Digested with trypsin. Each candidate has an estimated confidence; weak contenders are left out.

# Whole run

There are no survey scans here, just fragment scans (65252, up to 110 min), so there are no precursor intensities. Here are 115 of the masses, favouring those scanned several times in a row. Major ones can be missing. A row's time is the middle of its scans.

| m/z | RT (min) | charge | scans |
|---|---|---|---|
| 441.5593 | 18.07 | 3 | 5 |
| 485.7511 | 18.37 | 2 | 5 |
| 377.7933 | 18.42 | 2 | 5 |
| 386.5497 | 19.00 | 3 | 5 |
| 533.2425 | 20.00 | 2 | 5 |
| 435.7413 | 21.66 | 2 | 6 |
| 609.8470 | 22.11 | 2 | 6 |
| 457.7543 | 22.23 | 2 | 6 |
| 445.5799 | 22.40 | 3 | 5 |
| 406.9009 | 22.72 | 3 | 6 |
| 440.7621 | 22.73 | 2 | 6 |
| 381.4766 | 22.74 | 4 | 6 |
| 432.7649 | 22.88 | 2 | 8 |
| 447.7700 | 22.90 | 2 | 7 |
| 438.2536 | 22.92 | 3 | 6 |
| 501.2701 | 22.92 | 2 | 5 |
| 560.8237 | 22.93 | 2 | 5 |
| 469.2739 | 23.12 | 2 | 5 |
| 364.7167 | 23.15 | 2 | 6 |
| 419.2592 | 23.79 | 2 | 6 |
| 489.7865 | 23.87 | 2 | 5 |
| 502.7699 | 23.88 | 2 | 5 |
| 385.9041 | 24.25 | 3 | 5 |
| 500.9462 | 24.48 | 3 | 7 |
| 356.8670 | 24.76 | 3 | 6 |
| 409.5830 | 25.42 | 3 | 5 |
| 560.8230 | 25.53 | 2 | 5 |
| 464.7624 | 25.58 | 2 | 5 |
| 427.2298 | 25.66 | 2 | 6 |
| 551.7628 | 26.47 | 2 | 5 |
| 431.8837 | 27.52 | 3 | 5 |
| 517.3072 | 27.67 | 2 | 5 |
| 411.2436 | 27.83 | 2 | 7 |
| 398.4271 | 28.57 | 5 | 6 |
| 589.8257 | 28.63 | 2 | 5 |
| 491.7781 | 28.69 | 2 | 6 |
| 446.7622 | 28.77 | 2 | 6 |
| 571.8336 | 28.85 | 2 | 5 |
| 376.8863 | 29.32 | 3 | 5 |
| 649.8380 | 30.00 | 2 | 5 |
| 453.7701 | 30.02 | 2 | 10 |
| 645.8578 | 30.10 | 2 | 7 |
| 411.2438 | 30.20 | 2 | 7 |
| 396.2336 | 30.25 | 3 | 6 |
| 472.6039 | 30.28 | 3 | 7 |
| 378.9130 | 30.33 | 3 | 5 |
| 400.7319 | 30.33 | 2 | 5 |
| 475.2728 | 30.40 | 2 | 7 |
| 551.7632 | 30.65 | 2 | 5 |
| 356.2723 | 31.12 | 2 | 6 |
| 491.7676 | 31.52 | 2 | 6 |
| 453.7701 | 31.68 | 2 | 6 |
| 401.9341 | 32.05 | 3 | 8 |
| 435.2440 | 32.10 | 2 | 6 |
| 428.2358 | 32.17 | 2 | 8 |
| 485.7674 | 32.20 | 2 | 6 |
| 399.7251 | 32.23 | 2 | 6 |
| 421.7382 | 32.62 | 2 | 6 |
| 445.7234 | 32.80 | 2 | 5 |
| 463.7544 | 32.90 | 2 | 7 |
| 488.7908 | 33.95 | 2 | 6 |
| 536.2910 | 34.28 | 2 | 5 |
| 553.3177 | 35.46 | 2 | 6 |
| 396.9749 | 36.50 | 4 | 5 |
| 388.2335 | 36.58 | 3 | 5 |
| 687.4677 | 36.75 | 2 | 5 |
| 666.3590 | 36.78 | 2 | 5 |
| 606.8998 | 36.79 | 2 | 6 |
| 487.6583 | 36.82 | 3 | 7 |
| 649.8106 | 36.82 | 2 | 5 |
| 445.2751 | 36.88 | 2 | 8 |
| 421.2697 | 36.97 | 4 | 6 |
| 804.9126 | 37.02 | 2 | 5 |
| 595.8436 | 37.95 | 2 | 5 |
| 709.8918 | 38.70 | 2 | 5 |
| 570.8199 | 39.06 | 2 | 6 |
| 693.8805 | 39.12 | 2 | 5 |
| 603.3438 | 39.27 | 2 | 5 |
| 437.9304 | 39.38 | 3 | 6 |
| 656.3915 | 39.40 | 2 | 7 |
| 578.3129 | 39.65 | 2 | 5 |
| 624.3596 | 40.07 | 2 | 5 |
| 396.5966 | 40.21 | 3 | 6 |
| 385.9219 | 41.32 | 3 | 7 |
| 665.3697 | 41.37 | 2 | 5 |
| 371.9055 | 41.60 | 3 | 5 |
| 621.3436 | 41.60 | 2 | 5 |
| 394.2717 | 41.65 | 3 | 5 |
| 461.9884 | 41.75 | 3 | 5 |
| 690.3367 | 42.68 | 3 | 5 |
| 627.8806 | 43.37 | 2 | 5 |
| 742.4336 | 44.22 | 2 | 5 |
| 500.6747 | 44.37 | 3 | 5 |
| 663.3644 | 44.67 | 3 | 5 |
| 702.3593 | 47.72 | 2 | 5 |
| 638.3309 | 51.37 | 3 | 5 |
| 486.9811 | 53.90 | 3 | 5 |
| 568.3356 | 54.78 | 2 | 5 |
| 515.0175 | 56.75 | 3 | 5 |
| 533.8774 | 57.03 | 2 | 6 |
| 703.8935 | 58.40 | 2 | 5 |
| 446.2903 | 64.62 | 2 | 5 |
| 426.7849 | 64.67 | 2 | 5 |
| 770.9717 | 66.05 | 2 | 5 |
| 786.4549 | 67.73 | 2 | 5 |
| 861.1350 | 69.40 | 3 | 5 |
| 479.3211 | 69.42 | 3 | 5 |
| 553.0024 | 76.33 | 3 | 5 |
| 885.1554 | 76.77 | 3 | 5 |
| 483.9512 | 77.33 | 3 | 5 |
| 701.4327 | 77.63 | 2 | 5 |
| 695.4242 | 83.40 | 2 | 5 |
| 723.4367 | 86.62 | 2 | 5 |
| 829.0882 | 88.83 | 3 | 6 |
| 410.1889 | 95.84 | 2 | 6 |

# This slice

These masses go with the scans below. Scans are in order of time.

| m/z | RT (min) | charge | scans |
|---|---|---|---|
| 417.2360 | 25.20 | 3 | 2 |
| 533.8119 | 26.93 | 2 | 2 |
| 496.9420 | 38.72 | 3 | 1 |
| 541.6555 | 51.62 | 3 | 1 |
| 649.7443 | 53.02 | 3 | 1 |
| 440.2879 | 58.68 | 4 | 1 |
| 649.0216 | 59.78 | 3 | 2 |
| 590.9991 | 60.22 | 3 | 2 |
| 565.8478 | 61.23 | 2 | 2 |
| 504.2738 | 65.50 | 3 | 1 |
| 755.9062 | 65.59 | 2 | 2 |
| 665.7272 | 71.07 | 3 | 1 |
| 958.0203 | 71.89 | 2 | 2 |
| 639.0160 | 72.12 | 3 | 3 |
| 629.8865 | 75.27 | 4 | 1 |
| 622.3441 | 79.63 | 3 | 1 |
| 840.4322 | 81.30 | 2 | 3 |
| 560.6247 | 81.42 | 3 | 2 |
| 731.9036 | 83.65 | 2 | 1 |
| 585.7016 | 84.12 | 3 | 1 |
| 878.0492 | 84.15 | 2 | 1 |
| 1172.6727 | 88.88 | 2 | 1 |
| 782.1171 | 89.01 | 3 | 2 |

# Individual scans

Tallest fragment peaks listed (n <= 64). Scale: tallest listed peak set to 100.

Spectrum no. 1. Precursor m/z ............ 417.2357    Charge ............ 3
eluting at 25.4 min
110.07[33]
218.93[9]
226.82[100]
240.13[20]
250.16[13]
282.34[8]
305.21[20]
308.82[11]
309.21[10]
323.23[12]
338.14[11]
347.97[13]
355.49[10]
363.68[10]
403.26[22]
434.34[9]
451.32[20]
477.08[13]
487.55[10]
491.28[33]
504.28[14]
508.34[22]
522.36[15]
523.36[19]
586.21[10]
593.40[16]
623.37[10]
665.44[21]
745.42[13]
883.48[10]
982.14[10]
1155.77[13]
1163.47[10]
First choice: not identified

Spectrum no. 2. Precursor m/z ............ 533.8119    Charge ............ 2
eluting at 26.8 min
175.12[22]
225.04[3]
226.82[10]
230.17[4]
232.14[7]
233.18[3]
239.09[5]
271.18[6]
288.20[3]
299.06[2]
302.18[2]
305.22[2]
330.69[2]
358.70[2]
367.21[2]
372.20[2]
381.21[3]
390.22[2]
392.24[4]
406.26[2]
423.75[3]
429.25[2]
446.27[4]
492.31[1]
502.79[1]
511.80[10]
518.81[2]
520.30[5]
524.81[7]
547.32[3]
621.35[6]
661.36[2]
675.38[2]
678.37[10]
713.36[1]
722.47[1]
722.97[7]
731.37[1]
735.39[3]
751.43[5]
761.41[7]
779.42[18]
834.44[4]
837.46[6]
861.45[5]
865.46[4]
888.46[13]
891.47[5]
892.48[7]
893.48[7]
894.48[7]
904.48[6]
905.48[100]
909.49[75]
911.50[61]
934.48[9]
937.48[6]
First choice: [TMTpro]-SQTGTIR
Match confidence: 0.98
Not ruled out: -
Peak labels:
- y1, 175.12
- y2-17, 271.18
- y2, 288.20
- intact tag, 305.22
- b1, 392.24
- y4-17, 429.25
- y4, 446.27
- a2, 492.31
- b2, 520.30
- precursor-18^2, 524.81
- y5, 547.32
- b3, 621.35
- y6, 675.38
- b4, 678.37
- a5, 751.43
- b5-18, 761.41
- b5, 779.42

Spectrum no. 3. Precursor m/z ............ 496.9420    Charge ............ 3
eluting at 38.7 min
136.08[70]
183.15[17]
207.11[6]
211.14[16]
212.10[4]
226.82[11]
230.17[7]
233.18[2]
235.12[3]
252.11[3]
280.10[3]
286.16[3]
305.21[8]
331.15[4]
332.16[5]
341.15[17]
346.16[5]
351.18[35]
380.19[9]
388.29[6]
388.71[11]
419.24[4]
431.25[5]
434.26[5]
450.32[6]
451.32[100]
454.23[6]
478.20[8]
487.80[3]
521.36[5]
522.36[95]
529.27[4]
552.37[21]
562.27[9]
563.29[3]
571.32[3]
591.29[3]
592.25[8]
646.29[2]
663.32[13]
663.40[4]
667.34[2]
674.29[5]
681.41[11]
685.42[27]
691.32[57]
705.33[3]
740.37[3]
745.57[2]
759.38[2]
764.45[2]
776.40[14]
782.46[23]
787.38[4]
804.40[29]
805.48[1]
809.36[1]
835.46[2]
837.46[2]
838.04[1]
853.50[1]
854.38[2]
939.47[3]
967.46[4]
First choice: VNHPNELYAK[TMTpro]
Match confidence: 0.99
Not ruled out: -
Peak labels:
- imm Y, 136.08
- int PN, 212.10
- int HP, 235.12
- int NH, 252.11
- intact tag, 305.21
- int PNE, 341.15
- b6^2, 346.16
- b3, 351.18
- y1, 451.32
- int PNEL, 454.23
- int HPNE, 478.20
- y2, 522.36
- b5, 562.27
- a6, 663.32
- b6-17, 674.29
- y3, 685.42
- b6, 691.32
- a7, 776.40
- b7-17, 787.38
- b7, 804.40
- a8, 939.47
- b8, 967.46

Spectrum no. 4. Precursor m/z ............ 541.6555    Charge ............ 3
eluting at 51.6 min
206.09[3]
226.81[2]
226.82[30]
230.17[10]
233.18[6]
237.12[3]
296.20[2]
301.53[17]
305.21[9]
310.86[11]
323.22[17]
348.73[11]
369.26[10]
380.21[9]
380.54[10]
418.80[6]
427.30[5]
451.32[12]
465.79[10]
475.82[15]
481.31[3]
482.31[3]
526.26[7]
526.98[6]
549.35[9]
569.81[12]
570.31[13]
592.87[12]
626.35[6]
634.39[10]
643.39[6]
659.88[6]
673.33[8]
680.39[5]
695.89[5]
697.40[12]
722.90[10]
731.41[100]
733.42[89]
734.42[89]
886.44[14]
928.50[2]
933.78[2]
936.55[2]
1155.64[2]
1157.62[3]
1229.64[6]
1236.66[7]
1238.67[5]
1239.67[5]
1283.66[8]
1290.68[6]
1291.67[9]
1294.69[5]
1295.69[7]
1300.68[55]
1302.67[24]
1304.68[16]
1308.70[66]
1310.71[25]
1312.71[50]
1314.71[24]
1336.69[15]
First choice: [TMTpro]-K[TMTpro]VNFSTYR
Match confidence: 0.90
Not ruled out: -
Peak labels:
- intact tag, 305.21
- b1^2, 369.26
- b2^2, 418.80
- b3^2, 475.82
- y4, 526.26
- b4^2, 549.35
- b5^2, 592.87
- b6-18^2, 634.39
- b6^2, 643.39
- y5, 673.33
- y7, 886.44

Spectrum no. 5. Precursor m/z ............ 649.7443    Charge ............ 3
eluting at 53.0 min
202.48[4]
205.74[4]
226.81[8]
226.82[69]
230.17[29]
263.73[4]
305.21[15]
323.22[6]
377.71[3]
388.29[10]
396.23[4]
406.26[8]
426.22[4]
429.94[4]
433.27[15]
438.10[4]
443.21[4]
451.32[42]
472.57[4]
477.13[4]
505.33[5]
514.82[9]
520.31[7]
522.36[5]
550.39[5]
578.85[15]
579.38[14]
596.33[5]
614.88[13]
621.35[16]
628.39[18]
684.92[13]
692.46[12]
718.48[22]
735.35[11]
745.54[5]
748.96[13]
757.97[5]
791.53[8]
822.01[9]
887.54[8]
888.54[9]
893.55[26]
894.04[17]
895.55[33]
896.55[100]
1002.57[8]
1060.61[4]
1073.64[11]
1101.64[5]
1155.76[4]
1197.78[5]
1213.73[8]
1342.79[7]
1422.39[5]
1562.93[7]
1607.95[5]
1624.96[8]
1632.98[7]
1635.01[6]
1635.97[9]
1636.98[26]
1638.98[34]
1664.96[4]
First choice: [TMTpro]-QYK[TMTpro]QVIQK[TMTpro]
Match confidence: 0.99
Not ruled out: -
Peak labels:
- intact tag, 305.21
- b1, 433.27
- y1, 451.32
- b3^2, 514.82
- b4^2, 578.85
- y2, 579.38
- b2, 596.33
- b5^2, 628.39
- b6^2, 684.92
- y3, 692.46
- b7^2, 748.96
- y7^2, 757.97
- y4, 791.53

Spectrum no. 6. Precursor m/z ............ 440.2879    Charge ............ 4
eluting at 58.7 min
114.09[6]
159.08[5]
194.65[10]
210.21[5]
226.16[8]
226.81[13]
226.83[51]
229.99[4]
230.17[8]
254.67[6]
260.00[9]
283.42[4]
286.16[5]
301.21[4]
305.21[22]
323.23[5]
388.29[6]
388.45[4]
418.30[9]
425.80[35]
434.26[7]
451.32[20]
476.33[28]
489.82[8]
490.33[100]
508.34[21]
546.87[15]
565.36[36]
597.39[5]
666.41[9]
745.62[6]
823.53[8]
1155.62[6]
First choice: [TMTpro]-LK[TMTpro]EITGGK[TMTpro]
Match confidence: 0.99
Not ruled out: -
Peak labels:
- int TG, 159.08
- y1^2, 226.16
- y2^2, 254.67
- intact tag, 305.21
- b1, 418.30
- b2^2, 425.80
- y1, 451.32
- b3^2, 490.33
- y2, 508.34
- b4^2, 546.87
- y3, 565.36
- b5^2, 597.39
- y4, 666.41

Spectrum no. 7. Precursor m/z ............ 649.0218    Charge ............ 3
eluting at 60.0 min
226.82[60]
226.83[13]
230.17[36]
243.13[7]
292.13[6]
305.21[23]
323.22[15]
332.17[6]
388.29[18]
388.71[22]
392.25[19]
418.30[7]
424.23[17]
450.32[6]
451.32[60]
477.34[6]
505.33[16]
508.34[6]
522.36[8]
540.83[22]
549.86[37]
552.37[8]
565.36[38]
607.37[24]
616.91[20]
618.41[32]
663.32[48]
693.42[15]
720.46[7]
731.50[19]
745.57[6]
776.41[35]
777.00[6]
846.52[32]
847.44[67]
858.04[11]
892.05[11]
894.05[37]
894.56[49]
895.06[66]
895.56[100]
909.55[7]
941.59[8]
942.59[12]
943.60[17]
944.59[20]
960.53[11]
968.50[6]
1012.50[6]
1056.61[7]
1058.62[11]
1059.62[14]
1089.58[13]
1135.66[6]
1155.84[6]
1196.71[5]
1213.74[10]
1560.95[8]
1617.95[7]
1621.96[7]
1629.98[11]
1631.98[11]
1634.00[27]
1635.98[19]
First choice: [TMTpro]-GGEDLALEYQNK[TMTpro]
Match confidence: 0.99
Not ruled out: -
Peak labels:
- intact tag, 305.21
- y1, 451.32
- y2, 565.36
- b4, 663.32
- y3, 693.42
- b5, 776.41
- b6, 847.44
- b7, 960.53
- y5-17, 968.50
- b8, 1089.58
Probably mixed in: [TMTpro]-SILIDK[TMTpro]NTK[TMTpro] (3+, m/z 648.75): b2 505.33, y2 552.37, b3 618.41, b4 731.50, b5 846.52, y5 1213.74

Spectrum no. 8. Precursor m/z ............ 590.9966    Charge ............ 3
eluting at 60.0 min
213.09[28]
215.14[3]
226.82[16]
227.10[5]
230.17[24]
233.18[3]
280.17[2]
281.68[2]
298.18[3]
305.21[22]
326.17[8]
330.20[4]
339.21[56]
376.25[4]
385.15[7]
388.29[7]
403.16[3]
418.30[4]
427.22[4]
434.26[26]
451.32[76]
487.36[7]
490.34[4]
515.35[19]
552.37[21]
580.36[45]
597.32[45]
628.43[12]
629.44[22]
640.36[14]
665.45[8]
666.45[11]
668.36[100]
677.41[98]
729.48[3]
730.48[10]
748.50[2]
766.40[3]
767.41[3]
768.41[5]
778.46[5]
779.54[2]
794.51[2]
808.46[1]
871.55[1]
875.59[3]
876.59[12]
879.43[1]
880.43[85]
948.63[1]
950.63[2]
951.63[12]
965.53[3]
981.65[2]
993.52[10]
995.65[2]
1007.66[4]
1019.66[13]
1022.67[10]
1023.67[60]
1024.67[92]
First choice: [TMTpro]-EYAPDLTPEK[TMTpro]
Match confidence: 0.99
Not ruled out: -
Peak labels:
- int PD, 213.09
- int LT, 215.14
- int PE, 227.10
- y2-18^2, 281.68
- intact tag, 305.21
- int PDL, 326.17
- y3-18^2, 330.20
- y3^2, 339.21
- int PDLT, 427.22
- b1, 434.26
- y1, 451.32
- y2, 580.36
- b2, 597.32
- a3, 640.36
- b3, 668.36
- y3, 677.41
- y4, 778.46
- b5, 880.43
- a6, 965.53
- b6, 993.52

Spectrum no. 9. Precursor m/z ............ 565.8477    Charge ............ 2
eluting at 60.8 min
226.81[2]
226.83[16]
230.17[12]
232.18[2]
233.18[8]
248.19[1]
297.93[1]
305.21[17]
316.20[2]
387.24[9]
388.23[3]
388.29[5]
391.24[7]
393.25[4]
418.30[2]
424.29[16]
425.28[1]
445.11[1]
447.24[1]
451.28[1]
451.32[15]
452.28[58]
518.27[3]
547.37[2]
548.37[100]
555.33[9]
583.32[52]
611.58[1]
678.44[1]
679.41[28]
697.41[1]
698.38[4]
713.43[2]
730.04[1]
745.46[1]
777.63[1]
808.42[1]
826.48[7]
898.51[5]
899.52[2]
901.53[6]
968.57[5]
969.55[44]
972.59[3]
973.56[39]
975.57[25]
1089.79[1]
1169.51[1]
First choice: no peptide assigned

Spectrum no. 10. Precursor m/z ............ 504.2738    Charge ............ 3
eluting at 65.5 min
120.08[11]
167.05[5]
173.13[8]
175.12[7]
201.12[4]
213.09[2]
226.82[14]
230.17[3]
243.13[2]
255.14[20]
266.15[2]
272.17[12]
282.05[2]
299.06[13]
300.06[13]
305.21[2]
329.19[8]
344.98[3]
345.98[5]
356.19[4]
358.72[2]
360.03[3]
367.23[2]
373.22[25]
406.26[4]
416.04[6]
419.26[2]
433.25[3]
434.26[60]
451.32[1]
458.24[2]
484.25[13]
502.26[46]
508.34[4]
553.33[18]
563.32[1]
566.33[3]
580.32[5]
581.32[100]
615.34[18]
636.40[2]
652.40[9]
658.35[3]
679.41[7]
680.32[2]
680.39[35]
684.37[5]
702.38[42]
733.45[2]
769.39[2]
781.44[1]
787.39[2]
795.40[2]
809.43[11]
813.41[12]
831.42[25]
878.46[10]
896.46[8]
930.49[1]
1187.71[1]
First choice: [TMTpro]-EFVESLETPR
Match confidence: 0.99
Not ruled out: -
Peak labels:
- imm F, 120.08
- int SL-28, 173.13
- y1, 175.12
- int SL, 201.12
- int LE, 243.13
- y2-17, 255.14
- y2, 272.17
- intact tag, 305.21
- y3-17, 356.19
- y3, 373.22
- a1, 406.26
- b1, 434.26
- y4-18, 484.25
- y4, 502.26
- a2, 553.33
- b2-18, 563.32
- b2, 581.32
- y5, 615.34
- a3, 652.40
- b3, 680.39
- y6-18, 684.37
- y6, 702.38
- a4, 781.44
- b4, 809.43
- y7-18, 813.41
- y7, 831.42
- b5-18, 878.46
- b5, 896.46
- y8, 930.49

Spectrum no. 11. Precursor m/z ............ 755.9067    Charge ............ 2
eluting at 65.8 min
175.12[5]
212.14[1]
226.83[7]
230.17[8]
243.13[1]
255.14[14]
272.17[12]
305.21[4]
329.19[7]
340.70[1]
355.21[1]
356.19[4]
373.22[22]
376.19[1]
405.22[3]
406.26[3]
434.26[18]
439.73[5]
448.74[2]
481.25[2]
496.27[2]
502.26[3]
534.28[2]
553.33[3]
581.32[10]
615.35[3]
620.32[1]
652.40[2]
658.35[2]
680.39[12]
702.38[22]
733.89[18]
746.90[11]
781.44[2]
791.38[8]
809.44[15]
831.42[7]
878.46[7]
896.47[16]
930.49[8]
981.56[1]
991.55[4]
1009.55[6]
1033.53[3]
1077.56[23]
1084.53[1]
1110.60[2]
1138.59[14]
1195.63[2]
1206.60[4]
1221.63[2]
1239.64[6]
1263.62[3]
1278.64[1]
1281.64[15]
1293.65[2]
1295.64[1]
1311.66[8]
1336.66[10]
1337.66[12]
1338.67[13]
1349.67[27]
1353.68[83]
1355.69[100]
Same neutral mass as scan 10, at another charge and at about the same time. Recurring here: scan 10's y1, y2, y3, y4, y5, y6, y7 and y8.
First choice: [TMTpro]-EFVESLETPR
Match confidence: 0.99
Not ruled out: -
Peak labels:
- y1, 175.12
- int LE, 243.13
- y2-17, 255.14
- y2, 272.17
- intact tag, 305.21
- y3-18, 355.21
- y3-17, 356.19
- y3, 373.22
- int FVE, 376.19
- a1, 406.26
- b1, 434.26
- y4, 502.26
- a2, 553.33
- b2, 581.32
- y5, 615.35
- a3, 652.40
- b3, 680.39
- y6, 702.38
- precursor-18^2, 746.90
- a4, 781.44
- b4, 809.44
- y7, 831.42
- b5-18, 878.46
- b5, 896.47
- y8, 930.49
- a6, 981.56
- b6-18, 991.55
- b6, 1009.55
- y9, 1077.56
- a7, 1110.60
- b7, 1138.59
- b8-18, 1221.63
- b8, 1239.64

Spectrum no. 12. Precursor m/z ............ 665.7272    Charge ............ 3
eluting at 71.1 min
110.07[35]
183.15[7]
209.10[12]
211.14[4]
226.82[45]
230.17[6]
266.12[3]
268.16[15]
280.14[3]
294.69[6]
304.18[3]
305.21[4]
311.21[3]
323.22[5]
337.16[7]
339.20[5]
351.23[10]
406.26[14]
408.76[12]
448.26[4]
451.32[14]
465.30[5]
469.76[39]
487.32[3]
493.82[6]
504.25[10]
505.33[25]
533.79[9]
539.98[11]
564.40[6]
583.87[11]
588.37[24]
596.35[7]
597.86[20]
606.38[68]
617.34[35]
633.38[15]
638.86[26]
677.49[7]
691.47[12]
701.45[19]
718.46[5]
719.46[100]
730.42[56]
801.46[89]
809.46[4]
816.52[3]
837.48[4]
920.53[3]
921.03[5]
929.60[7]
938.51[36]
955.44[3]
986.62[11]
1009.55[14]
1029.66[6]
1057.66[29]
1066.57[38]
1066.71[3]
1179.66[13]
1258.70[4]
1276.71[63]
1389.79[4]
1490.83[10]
First choice: [TMTpro]-TVTLPLGAHAILNNTR
Match confidence: 0.99
Not ruled out: -
Peak labels:
- imm H, 110.07
- int LP-28, 183.15
- int AH, 209.10
- int LP, 211.14
- int GAH, 266.12
- int PLG, 268.16
- int AHA, 280.14
- intact tag, 305.21
- int GAHA, 337.16
- int PLGA, 339.20
- b1, 406.26
- y8^2, 469.76
- b2-18, 487.32
- y4, 504.25
- b2, 505.33
- y10^2, 533.79
- b3-18, 588.37
- b9^2, 597.86
- b3, 606.38
- y5, 617.34
- b10^2, 633.38
- y12^2, 638.86
- a4, 691.47
- b4-18, 701.45
- b4, 719.46
- y6, 730.42
- y7, 801.46
- b5, 816.52
- b6, 929.60
- y8, 938.51
- b7, 986.62
- y9, 1009.55
- a8, 1029.66
- b8, 1057.66
- y10, 1066.57
- y11, 1179.66
- y12-18, 1258.70
- y12, 1276.71
- y13, 1389.79
- y14, 1490.83

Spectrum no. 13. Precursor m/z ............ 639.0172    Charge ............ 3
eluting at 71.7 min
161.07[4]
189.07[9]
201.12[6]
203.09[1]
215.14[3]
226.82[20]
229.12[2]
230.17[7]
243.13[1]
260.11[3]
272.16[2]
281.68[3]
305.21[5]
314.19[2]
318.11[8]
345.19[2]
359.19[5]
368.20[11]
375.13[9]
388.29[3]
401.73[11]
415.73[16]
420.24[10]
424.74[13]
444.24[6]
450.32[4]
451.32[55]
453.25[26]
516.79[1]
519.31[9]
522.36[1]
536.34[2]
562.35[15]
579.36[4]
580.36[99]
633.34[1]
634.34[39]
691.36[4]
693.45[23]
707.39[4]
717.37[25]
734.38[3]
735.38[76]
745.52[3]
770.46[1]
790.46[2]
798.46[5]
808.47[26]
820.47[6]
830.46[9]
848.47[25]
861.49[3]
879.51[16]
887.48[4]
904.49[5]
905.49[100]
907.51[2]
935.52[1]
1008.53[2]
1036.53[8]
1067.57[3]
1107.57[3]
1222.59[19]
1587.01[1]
First choice: [TMTpro]-DVDTLGMADIEK[TMTpro]
Match confidence: 0.99
Not ruled out: -
Peak labels:
- int GM-28, 161.07
- int GM, 189.07
- int DI-28, 201.12
- int MA, 203.09
- int TL, 215.14
- int DI, 229.12
- int IE, 243.13
- int GMA, 260.11
- int TLG, 272.16
- y2-18^2, 281.68
- intact tag, 305.21
- int MAD, 318.11
- int GMAD, 375.13
- b1, 420.24
- y1, 451.32
- b2, 519.31
- y2-18, 562.35
- y2, 580.36
- precursor-17^3, 633.34
- b3, 634.34
- y3, 693.45
- a4, 707.39
- b4-18, 717.37
- b4, 735.38
- y4-18, 790.46
- y4, 808.47
- a5, 820.47
- b5-18, 830.46
- b5, 848.47
- y5-18, 861.49
- y5, 879.51
- b6-18, 887.48
- b6, 905.49
- a7, 1008.53
- b7, 1036.53
- y7, 1067.57
- b8, 1107.57
- b9, 1222.59

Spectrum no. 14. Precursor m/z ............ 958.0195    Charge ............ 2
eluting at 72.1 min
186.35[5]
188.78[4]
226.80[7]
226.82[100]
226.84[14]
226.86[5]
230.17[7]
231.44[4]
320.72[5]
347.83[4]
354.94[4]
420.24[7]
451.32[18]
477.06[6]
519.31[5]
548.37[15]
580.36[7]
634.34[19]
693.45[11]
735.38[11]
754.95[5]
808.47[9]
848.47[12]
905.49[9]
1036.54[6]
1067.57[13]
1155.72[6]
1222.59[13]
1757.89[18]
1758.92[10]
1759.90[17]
The same neutral mass as scan 13, in a different charge state and at about the same time. Recurring here: scan 13's b6, b7, b9, y1, y2, y3, y4 and y7.
First choice: [TMTpro]-DVDTLGMADIEK[TMTpro]
Match confidence: 0.99
Not ruled out: -
Peak labels:
- b1, 420.24
- y1, 451.32
- b2, 519.31
- y2, 580.36
- b3, 634.34
- y3, 693.45
- b4, 735.38
- y4, 808.47
- b5, 848.47
- b6, 905.49
- b7, 1036.54
- y7, 1067.57
- b9, 1222.59

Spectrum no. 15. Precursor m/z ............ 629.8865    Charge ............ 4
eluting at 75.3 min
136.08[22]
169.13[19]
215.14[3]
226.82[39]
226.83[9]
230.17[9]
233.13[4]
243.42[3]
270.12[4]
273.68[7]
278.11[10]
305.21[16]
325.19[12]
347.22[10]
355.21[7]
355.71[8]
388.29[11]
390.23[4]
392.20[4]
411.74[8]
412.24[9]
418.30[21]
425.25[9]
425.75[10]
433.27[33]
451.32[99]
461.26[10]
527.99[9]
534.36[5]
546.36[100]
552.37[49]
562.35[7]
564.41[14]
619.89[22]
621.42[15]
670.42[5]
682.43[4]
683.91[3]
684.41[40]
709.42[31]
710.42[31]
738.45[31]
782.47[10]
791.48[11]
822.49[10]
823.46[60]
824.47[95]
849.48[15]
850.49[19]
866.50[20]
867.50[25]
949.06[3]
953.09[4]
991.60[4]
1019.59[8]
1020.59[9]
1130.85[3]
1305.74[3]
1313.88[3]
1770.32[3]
First choice: [TMTpro]-LQPYK[TMTpro]EITLSNGLK[TMTpro]
Match confidence: 0.98
Not ruled out: -
Peak labels:
- imm Y, 136.08
- intact tag, 305.21
- b1, 418.30
- y1, 451.32
- b2, 546.36
- y2, 564.41
- b5^2, 619.89
- y3, 621.42
- b6^2, 684.41
- b8-18^2, 782.47
- b8^2, 791.48
Probably mixed in: [TMTpro]-QLYNPVQWTK[TMTpro] (3+, m/z 629.03): y2 552.37, b3 709.42, y3 738.45, b4 823.46, y4 866.50

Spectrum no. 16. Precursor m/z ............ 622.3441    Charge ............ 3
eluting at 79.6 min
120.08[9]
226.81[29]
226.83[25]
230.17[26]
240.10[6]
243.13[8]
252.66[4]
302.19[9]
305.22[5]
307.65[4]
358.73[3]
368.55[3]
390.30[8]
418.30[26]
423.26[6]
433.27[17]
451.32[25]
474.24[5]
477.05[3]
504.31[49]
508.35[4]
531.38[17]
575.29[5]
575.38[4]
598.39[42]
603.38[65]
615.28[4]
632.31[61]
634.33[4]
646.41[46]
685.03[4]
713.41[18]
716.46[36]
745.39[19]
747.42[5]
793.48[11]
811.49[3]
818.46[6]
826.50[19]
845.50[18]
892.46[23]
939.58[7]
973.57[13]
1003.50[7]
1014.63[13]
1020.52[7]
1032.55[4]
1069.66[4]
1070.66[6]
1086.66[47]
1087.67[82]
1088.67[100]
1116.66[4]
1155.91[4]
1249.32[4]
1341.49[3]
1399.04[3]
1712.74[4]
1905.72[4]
First choice: [TMTpro]-QAVLEQFLGTNGQR
Match confidence: 0.99
Not ruled out: -
Peak labels:
- imm F, 120.08
- intact tag, 305.22
- y6-18^2, 307.65
- b1, 433.27
- y4, 474.24
- b2, 504.31
- y5, 575.29
- a3, 575.38
- b3, 603.38
- y6-17, 615.28
- y6, 632.31
- b4, 716.46
- y7, 745.39
- b5, 845.50
- y8, 892.46
- b6, 973.57
- y9-17, 1003.50
- y9, 1020.52

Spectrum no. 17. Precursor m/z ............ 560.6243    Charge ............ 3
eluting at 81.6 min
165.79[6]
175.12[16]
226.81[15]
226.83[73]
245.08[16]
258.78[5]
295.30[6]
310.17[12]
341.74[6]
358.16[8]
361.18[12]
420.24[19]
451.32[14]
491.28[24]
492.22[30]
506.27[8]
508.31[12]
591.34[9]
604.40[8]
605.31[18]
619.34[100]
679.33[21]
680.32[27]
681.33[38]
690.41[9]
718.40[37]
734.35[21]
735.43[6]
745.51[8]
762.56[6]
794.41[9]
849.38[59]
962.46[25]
First choice: [TMTpro]-DAQVLDELMGER
Match confidence: 0.99
Not ruled out: -
Peak labels:
- y1, 175.12
- int DE, 245.08
- int LDE, 358.16
- y3, 361.18
- b1, 420.24
- b2, 491.28
- y4, 492.22
- a3, 591.34
- y5, 605.31
- b3, 619.34
- a4, 690.41
- b4, 718.40
- y6, 734.35
- y7, 849.38
- y8, 962.46

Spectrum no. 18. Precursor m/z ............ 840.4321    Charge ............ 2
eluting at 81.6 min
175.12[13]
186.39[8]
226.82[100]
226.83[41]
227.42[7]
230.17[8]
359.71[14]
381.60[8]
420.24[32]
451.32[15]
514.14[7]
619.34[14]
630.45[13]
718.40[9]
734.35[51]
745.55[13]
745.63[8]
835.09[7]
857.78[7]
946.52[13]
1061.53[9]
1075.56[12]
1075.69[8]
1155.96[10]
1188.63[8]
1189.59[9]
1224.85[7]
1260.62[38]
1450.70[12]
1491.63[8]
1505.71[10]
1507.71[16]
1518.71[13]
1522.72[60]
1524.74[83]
Same neutral mass as scan 17, in a different charge state and at about the same time. The peaks in common include scan 17's b1, b3, b4, y1 and y6.
First choice: [TMTpro]-DAQVLDELMGER
Match confidence: 0.99
Not ruled out: -
Peak labels:
- y1, 175.12
- b1, 420.24
- b3, 619.34
- b4, 718.40
- y6, 734.35
- b6, 946.52
- y9, 1061.53
- b7, 1075.56
- b8, 1188.63
- y10, 1189.59
- y11, 1260.62

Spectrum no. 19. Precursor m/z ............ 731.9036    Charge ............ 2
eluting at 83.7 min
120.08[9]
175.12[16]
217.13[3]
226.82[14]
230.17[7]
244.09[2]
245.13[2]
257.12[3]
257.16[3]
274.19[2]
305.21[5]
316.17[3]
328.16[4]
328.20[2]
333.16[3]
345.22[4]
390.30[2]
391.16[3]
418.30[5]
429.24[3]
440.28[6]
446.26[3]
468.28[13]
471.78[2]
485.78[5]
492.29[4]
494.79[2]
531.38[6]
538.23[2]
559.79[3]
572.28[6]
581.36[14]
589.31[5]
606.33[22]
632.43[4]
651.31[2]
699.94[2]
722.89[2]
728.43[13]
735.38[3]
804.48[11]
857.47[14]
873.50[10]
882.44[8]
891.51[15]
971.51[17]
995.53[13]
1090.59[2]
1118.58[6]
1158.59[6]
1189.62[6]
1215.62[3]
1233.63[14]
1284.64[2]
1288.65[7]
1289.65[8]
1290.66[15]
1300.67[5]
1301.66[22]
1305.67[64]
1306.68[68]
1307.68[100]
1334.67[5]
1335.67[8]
First choice: [TMTpro]-YLFENFAVR
Match confidence: 0.99
Not ruled out: -
Peak labels:
- imm F, 120.08
- y1, 175.12
- y2-17, 257.16
- y2, 274.19
- intact tag, 305.21
- y3-17, 328.20
- int NFA, 333.16
- y3, 345.22
- int FEN, 391.16
- a1, 440.28
- b1, 468.28
- y4, 492.29
- int FENF, 538.23
- b2, 581.36
- y5-17, 589.31
- y5, 606.33
- precursor-18^2, 722.89
- b3, 728.43
- y6, 735.38
- b4, 857.47
- y7, 882.44
- b5, 971.51
- y8, 995.53
- a6, 1090.59
- b6, 1118.58
- b7, 1189.62

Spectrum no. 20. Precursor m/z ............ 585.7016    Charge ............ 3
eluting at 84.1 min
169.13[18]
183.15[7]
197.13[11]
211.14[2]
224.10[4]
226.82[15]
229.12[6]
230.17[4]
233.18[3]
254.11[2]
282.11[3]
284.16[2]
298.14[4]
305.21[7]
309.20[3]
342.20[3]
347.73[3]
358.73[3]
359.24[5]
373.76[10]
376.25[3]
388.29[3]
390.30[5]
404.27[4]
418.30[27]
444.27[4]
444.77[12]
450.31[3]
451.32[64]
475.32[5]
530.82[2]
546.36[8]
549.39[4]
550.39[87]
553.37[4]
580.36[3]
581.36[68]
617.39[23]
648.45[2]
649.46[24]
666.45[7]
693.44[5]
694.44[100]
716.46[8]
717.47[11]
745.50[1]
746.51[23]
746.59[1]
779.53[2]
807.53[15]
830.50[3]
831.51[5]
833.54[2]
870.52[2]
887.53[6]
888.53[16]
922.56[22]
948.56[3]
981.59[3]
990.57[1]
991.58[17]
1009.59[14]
First choice: [TMTpro]-LYLIDSPVVK[TMTpro]
Match confidence: 0.99
Not ruled out: -
Peak labels:
- int PV-28, 169.13
- int PV, 197.13
- int ID, 229.12
- int SPV, 284.16
- intact tag, 305.21
- int LID, 342.20
- y4^2, 373.76
- a1, 390.30
- b1, 418.30
- y1, 451.32
- y2, 550.39
- a2, 553.37
- b2, 581.36
- y3, 649.46
- a3, 666.45
- b3, 694.44
- y4, 746.51
- a4, 779.53
- b4, 807.53
- y5, 833.54
- b5, 922.56
- y6, 948.56
- a6, 981.59
- b6-18, 991.58
- b6, 1009.59

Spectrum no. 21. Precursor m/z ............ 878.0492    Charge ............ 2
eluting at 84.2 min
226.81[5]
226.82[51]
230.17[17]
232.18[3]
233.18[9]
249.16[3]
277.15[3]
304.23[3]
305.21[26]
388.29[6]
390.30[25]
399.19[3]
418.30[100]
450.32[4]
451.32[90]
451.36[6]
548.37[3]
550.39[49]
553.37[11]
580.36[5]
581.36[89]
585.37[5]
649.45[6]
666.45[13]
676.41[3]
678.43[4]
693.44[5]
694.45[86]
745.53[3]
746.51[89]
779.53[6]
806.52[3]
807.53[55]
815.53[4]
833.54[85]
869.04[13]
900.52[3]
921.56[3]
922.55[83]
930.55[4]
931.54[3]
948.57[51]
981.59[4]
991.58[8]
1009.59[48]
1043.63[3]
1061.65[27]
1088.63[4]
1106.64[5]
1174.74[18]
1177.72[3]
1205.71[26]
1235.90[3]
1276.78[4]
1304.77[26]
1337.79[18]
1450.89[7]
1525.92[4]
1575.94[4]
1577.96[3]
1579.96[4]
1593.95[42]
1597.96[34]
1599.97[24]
The same neutral mass as scan 20, in a different charge state and at about the same time. Shared peaks include scan 20's b5, b6, y1, y2, y3, y4, y5 and y6.
First choice: [TMTpro]-LYLIDSPVVK[TMTpro]
Match confidence: 0.99
Not ruled out: -
Peak labels:
- int YL-28, 249.16
- int YL, 277.15
- intact tag, 305.21
- a1, 390.30
- int DSPV, 399.19
- b1, 418.30
- y1, 451.32
- y2, 550.39
- a2, 553.37
- b2, 581.36
- y3, 649.45
- a3, 666.45
- b3, 694.45
- y4, 746.51
- a4, 779.53
- b4, 807.53
- y5-18, 815.53
- y5, 833.54
- precursor-18^2, 869.04
- b5, 922.55
- y6-18, 930.55
- y6-17, 931.54
- y6, 948.57
- a6, 981.59
- b6-18, 991.58
- b6, 1009.59
- y7-18, 1043.63
- y7, 1061.65
- b7-18, 1088.63
- b7, 1106.64
- y8, 1174.74
- a8, 1177.72
- b8, 1205.71
- a9, 1276.78
- b9, 1304.77
- y9, 1337.79

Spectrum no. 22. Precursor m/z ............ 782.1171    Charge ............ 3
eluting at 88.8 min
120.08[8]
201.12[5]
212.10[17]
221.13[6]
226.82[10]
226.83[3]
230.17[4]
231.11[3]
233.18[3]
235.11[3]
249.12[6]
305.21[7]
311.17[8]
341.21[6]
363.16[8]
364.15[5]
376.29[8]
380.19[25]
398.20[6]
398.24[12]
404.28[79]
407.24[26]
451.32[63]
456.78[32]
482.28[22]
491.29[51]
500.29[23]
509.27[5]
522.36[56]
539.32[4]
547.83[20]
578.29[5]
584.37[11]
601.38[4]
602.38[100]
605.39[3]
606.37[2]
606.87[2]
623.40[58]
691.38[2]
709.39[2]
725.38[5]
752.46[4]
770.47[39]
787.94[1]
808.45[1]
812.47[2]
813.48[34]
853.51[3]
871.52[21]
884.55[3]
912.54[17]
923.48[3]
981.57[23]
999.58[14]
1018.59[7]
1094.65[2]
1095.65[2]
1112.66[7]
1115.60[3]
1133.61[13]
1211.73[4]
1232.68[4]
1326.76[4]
First choice: [TMTpro]-VPTPNVSLVDFTFTAK[TMTpro]
Match confidence: 0.99
Not ruled out: -
Peak labels:
- imm F, 120.08
- int SL, 201.12
- int PN, 212.10
- int FT-28, 221.13
- int FT-18, 231.11
- int FT, 249.12
- intact tag, 305.21
- int PNV, 311.17
- int DFT, 364.15
- a1, 376.29
- int PNVS, 398.20
- b1, 404.28
- y1, 451.32
- int PTPNV, 509.27
- y2, 522.36
- b3-18, 584.37
- b3, 602.38
- y3-18, 605.39
- y3, 623.40
- y4-18, 752.46
- y4, 770.47
- b5, 813.48
- y5-18, 853.51
- y5, 871.52
- a6, 884.55
- b6, 912.54
- b7-18, 981.57
- b7, 999.58
- y6, 1018.59
- b8-18, 1094.65
- b8-18 13C, 1095.65
- b8, 1112.66
- y7-18, 1115.60
- y7, 1133.61
- b9, 1211.73
- y8, 1232.68
- b10, 1326.76

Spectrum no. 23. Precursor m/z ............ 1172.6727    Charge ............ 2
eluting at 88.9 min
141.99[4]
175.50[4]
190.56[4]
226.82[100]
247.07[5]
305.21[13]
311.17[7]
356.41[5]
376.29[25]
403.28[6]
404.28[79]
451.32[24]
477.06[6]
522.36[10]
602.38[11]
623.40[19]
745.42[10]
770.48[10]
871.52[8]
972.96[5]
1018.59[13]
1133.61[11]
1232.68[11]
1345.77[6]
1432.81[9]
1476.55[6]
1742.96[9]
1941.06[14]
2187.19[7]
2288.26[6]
The same neutral mass as scan 22, at another charge and at about the same time. The peaks in common include scan 22's y1, y2, y3, y4, y5, y6, y7 and y8.
First choice: [TMTpro]-VPTPNVSLVDFTFTAK[TMTpro]
Match confidence: 0.99
Not ruled out: -
Peak labels:
- intact tag, 305.21
- int PNV, 311.17
- a1, 376.29
- b1, 404.28
- y1, 451.32
- y2, 522.36
- b3, 602.38
- y3, 623.40
- y4, 770.48
- y5, 871.52
- y6, 1018.59
- y7, 1133.61
- y8, 1232.68
- y9, 1345.77
- y10, 1432.81
- y13, 1742.96
- y15, 1941.06

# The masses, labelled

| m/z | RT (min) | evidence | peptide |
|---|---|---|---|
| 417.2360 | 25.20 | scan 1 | unlabelled |
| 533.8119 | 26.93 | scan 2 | [TMTpro]-SQTGTIR |
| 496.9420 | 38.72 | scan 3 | VNHPNELYAK[TMTpro] |
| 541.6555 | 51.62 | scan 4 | [TMTpro]-K[TMTpro]VNFSTYR |
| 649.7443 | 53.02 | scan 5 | [TMTpro]-QYK[TMTpro]QVIQK[TMTpro] |
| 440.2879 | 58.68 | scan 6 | [TMTpro]-LK[TMTpro]EITGGK[TMTpro] |
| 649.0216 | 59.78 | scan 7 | [TMTpro]-GGEDLALEYQNK[TMTpro] |
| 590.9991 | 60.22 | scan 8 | [TMTpro]-EYAPDLTPEK[TMTpro] |
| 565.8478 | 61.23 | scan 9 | unlabelled |
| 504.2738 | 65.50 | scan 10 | [TMTpro]-EFVESLETPR |
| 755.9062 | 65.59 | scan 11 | [TMTpro]-EFVESLETPR |
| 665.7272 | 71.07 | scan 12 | [TMTpro]-TVTLPLGAHAILNNTR |
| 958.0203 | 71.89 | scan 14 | [TMTpro]-DVDTLGMADIEK[TMTpro] |
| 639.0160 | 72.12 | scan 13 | [TMTpro]-DVDTLGMADIEK[TMTpro] |
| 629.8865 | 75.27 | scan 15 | [TMTpro]-LQPYK[TMTpro]EITLSNGLK[TMTpro] |
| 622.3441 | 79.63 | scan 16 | [TMTpro]-QAVLEQFLGTNGQR |
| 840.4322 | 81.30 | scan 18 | [TMTpro]-DAQVLDELMGER |
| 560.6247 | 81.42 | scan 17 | [TMTpro]-DAQVLDELMGER |
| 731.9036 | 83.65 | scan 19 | [TMTpro]-YLFENFAVR |
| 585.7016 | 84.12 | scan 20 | [TMTpro]-LYLIDSPVVK[TMTpro] |
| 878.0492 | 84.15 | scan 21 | [TMTpro]-LYLIDSPVVK[TMTpro] |
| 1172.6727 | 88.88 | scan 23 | [TMTpro]-VPTPNVSLVDFTFTAK[TMTpro] |
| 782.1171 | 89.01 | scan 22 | [TMTpro]-VPTPNVSLVDFTFTAK[TMTpro] |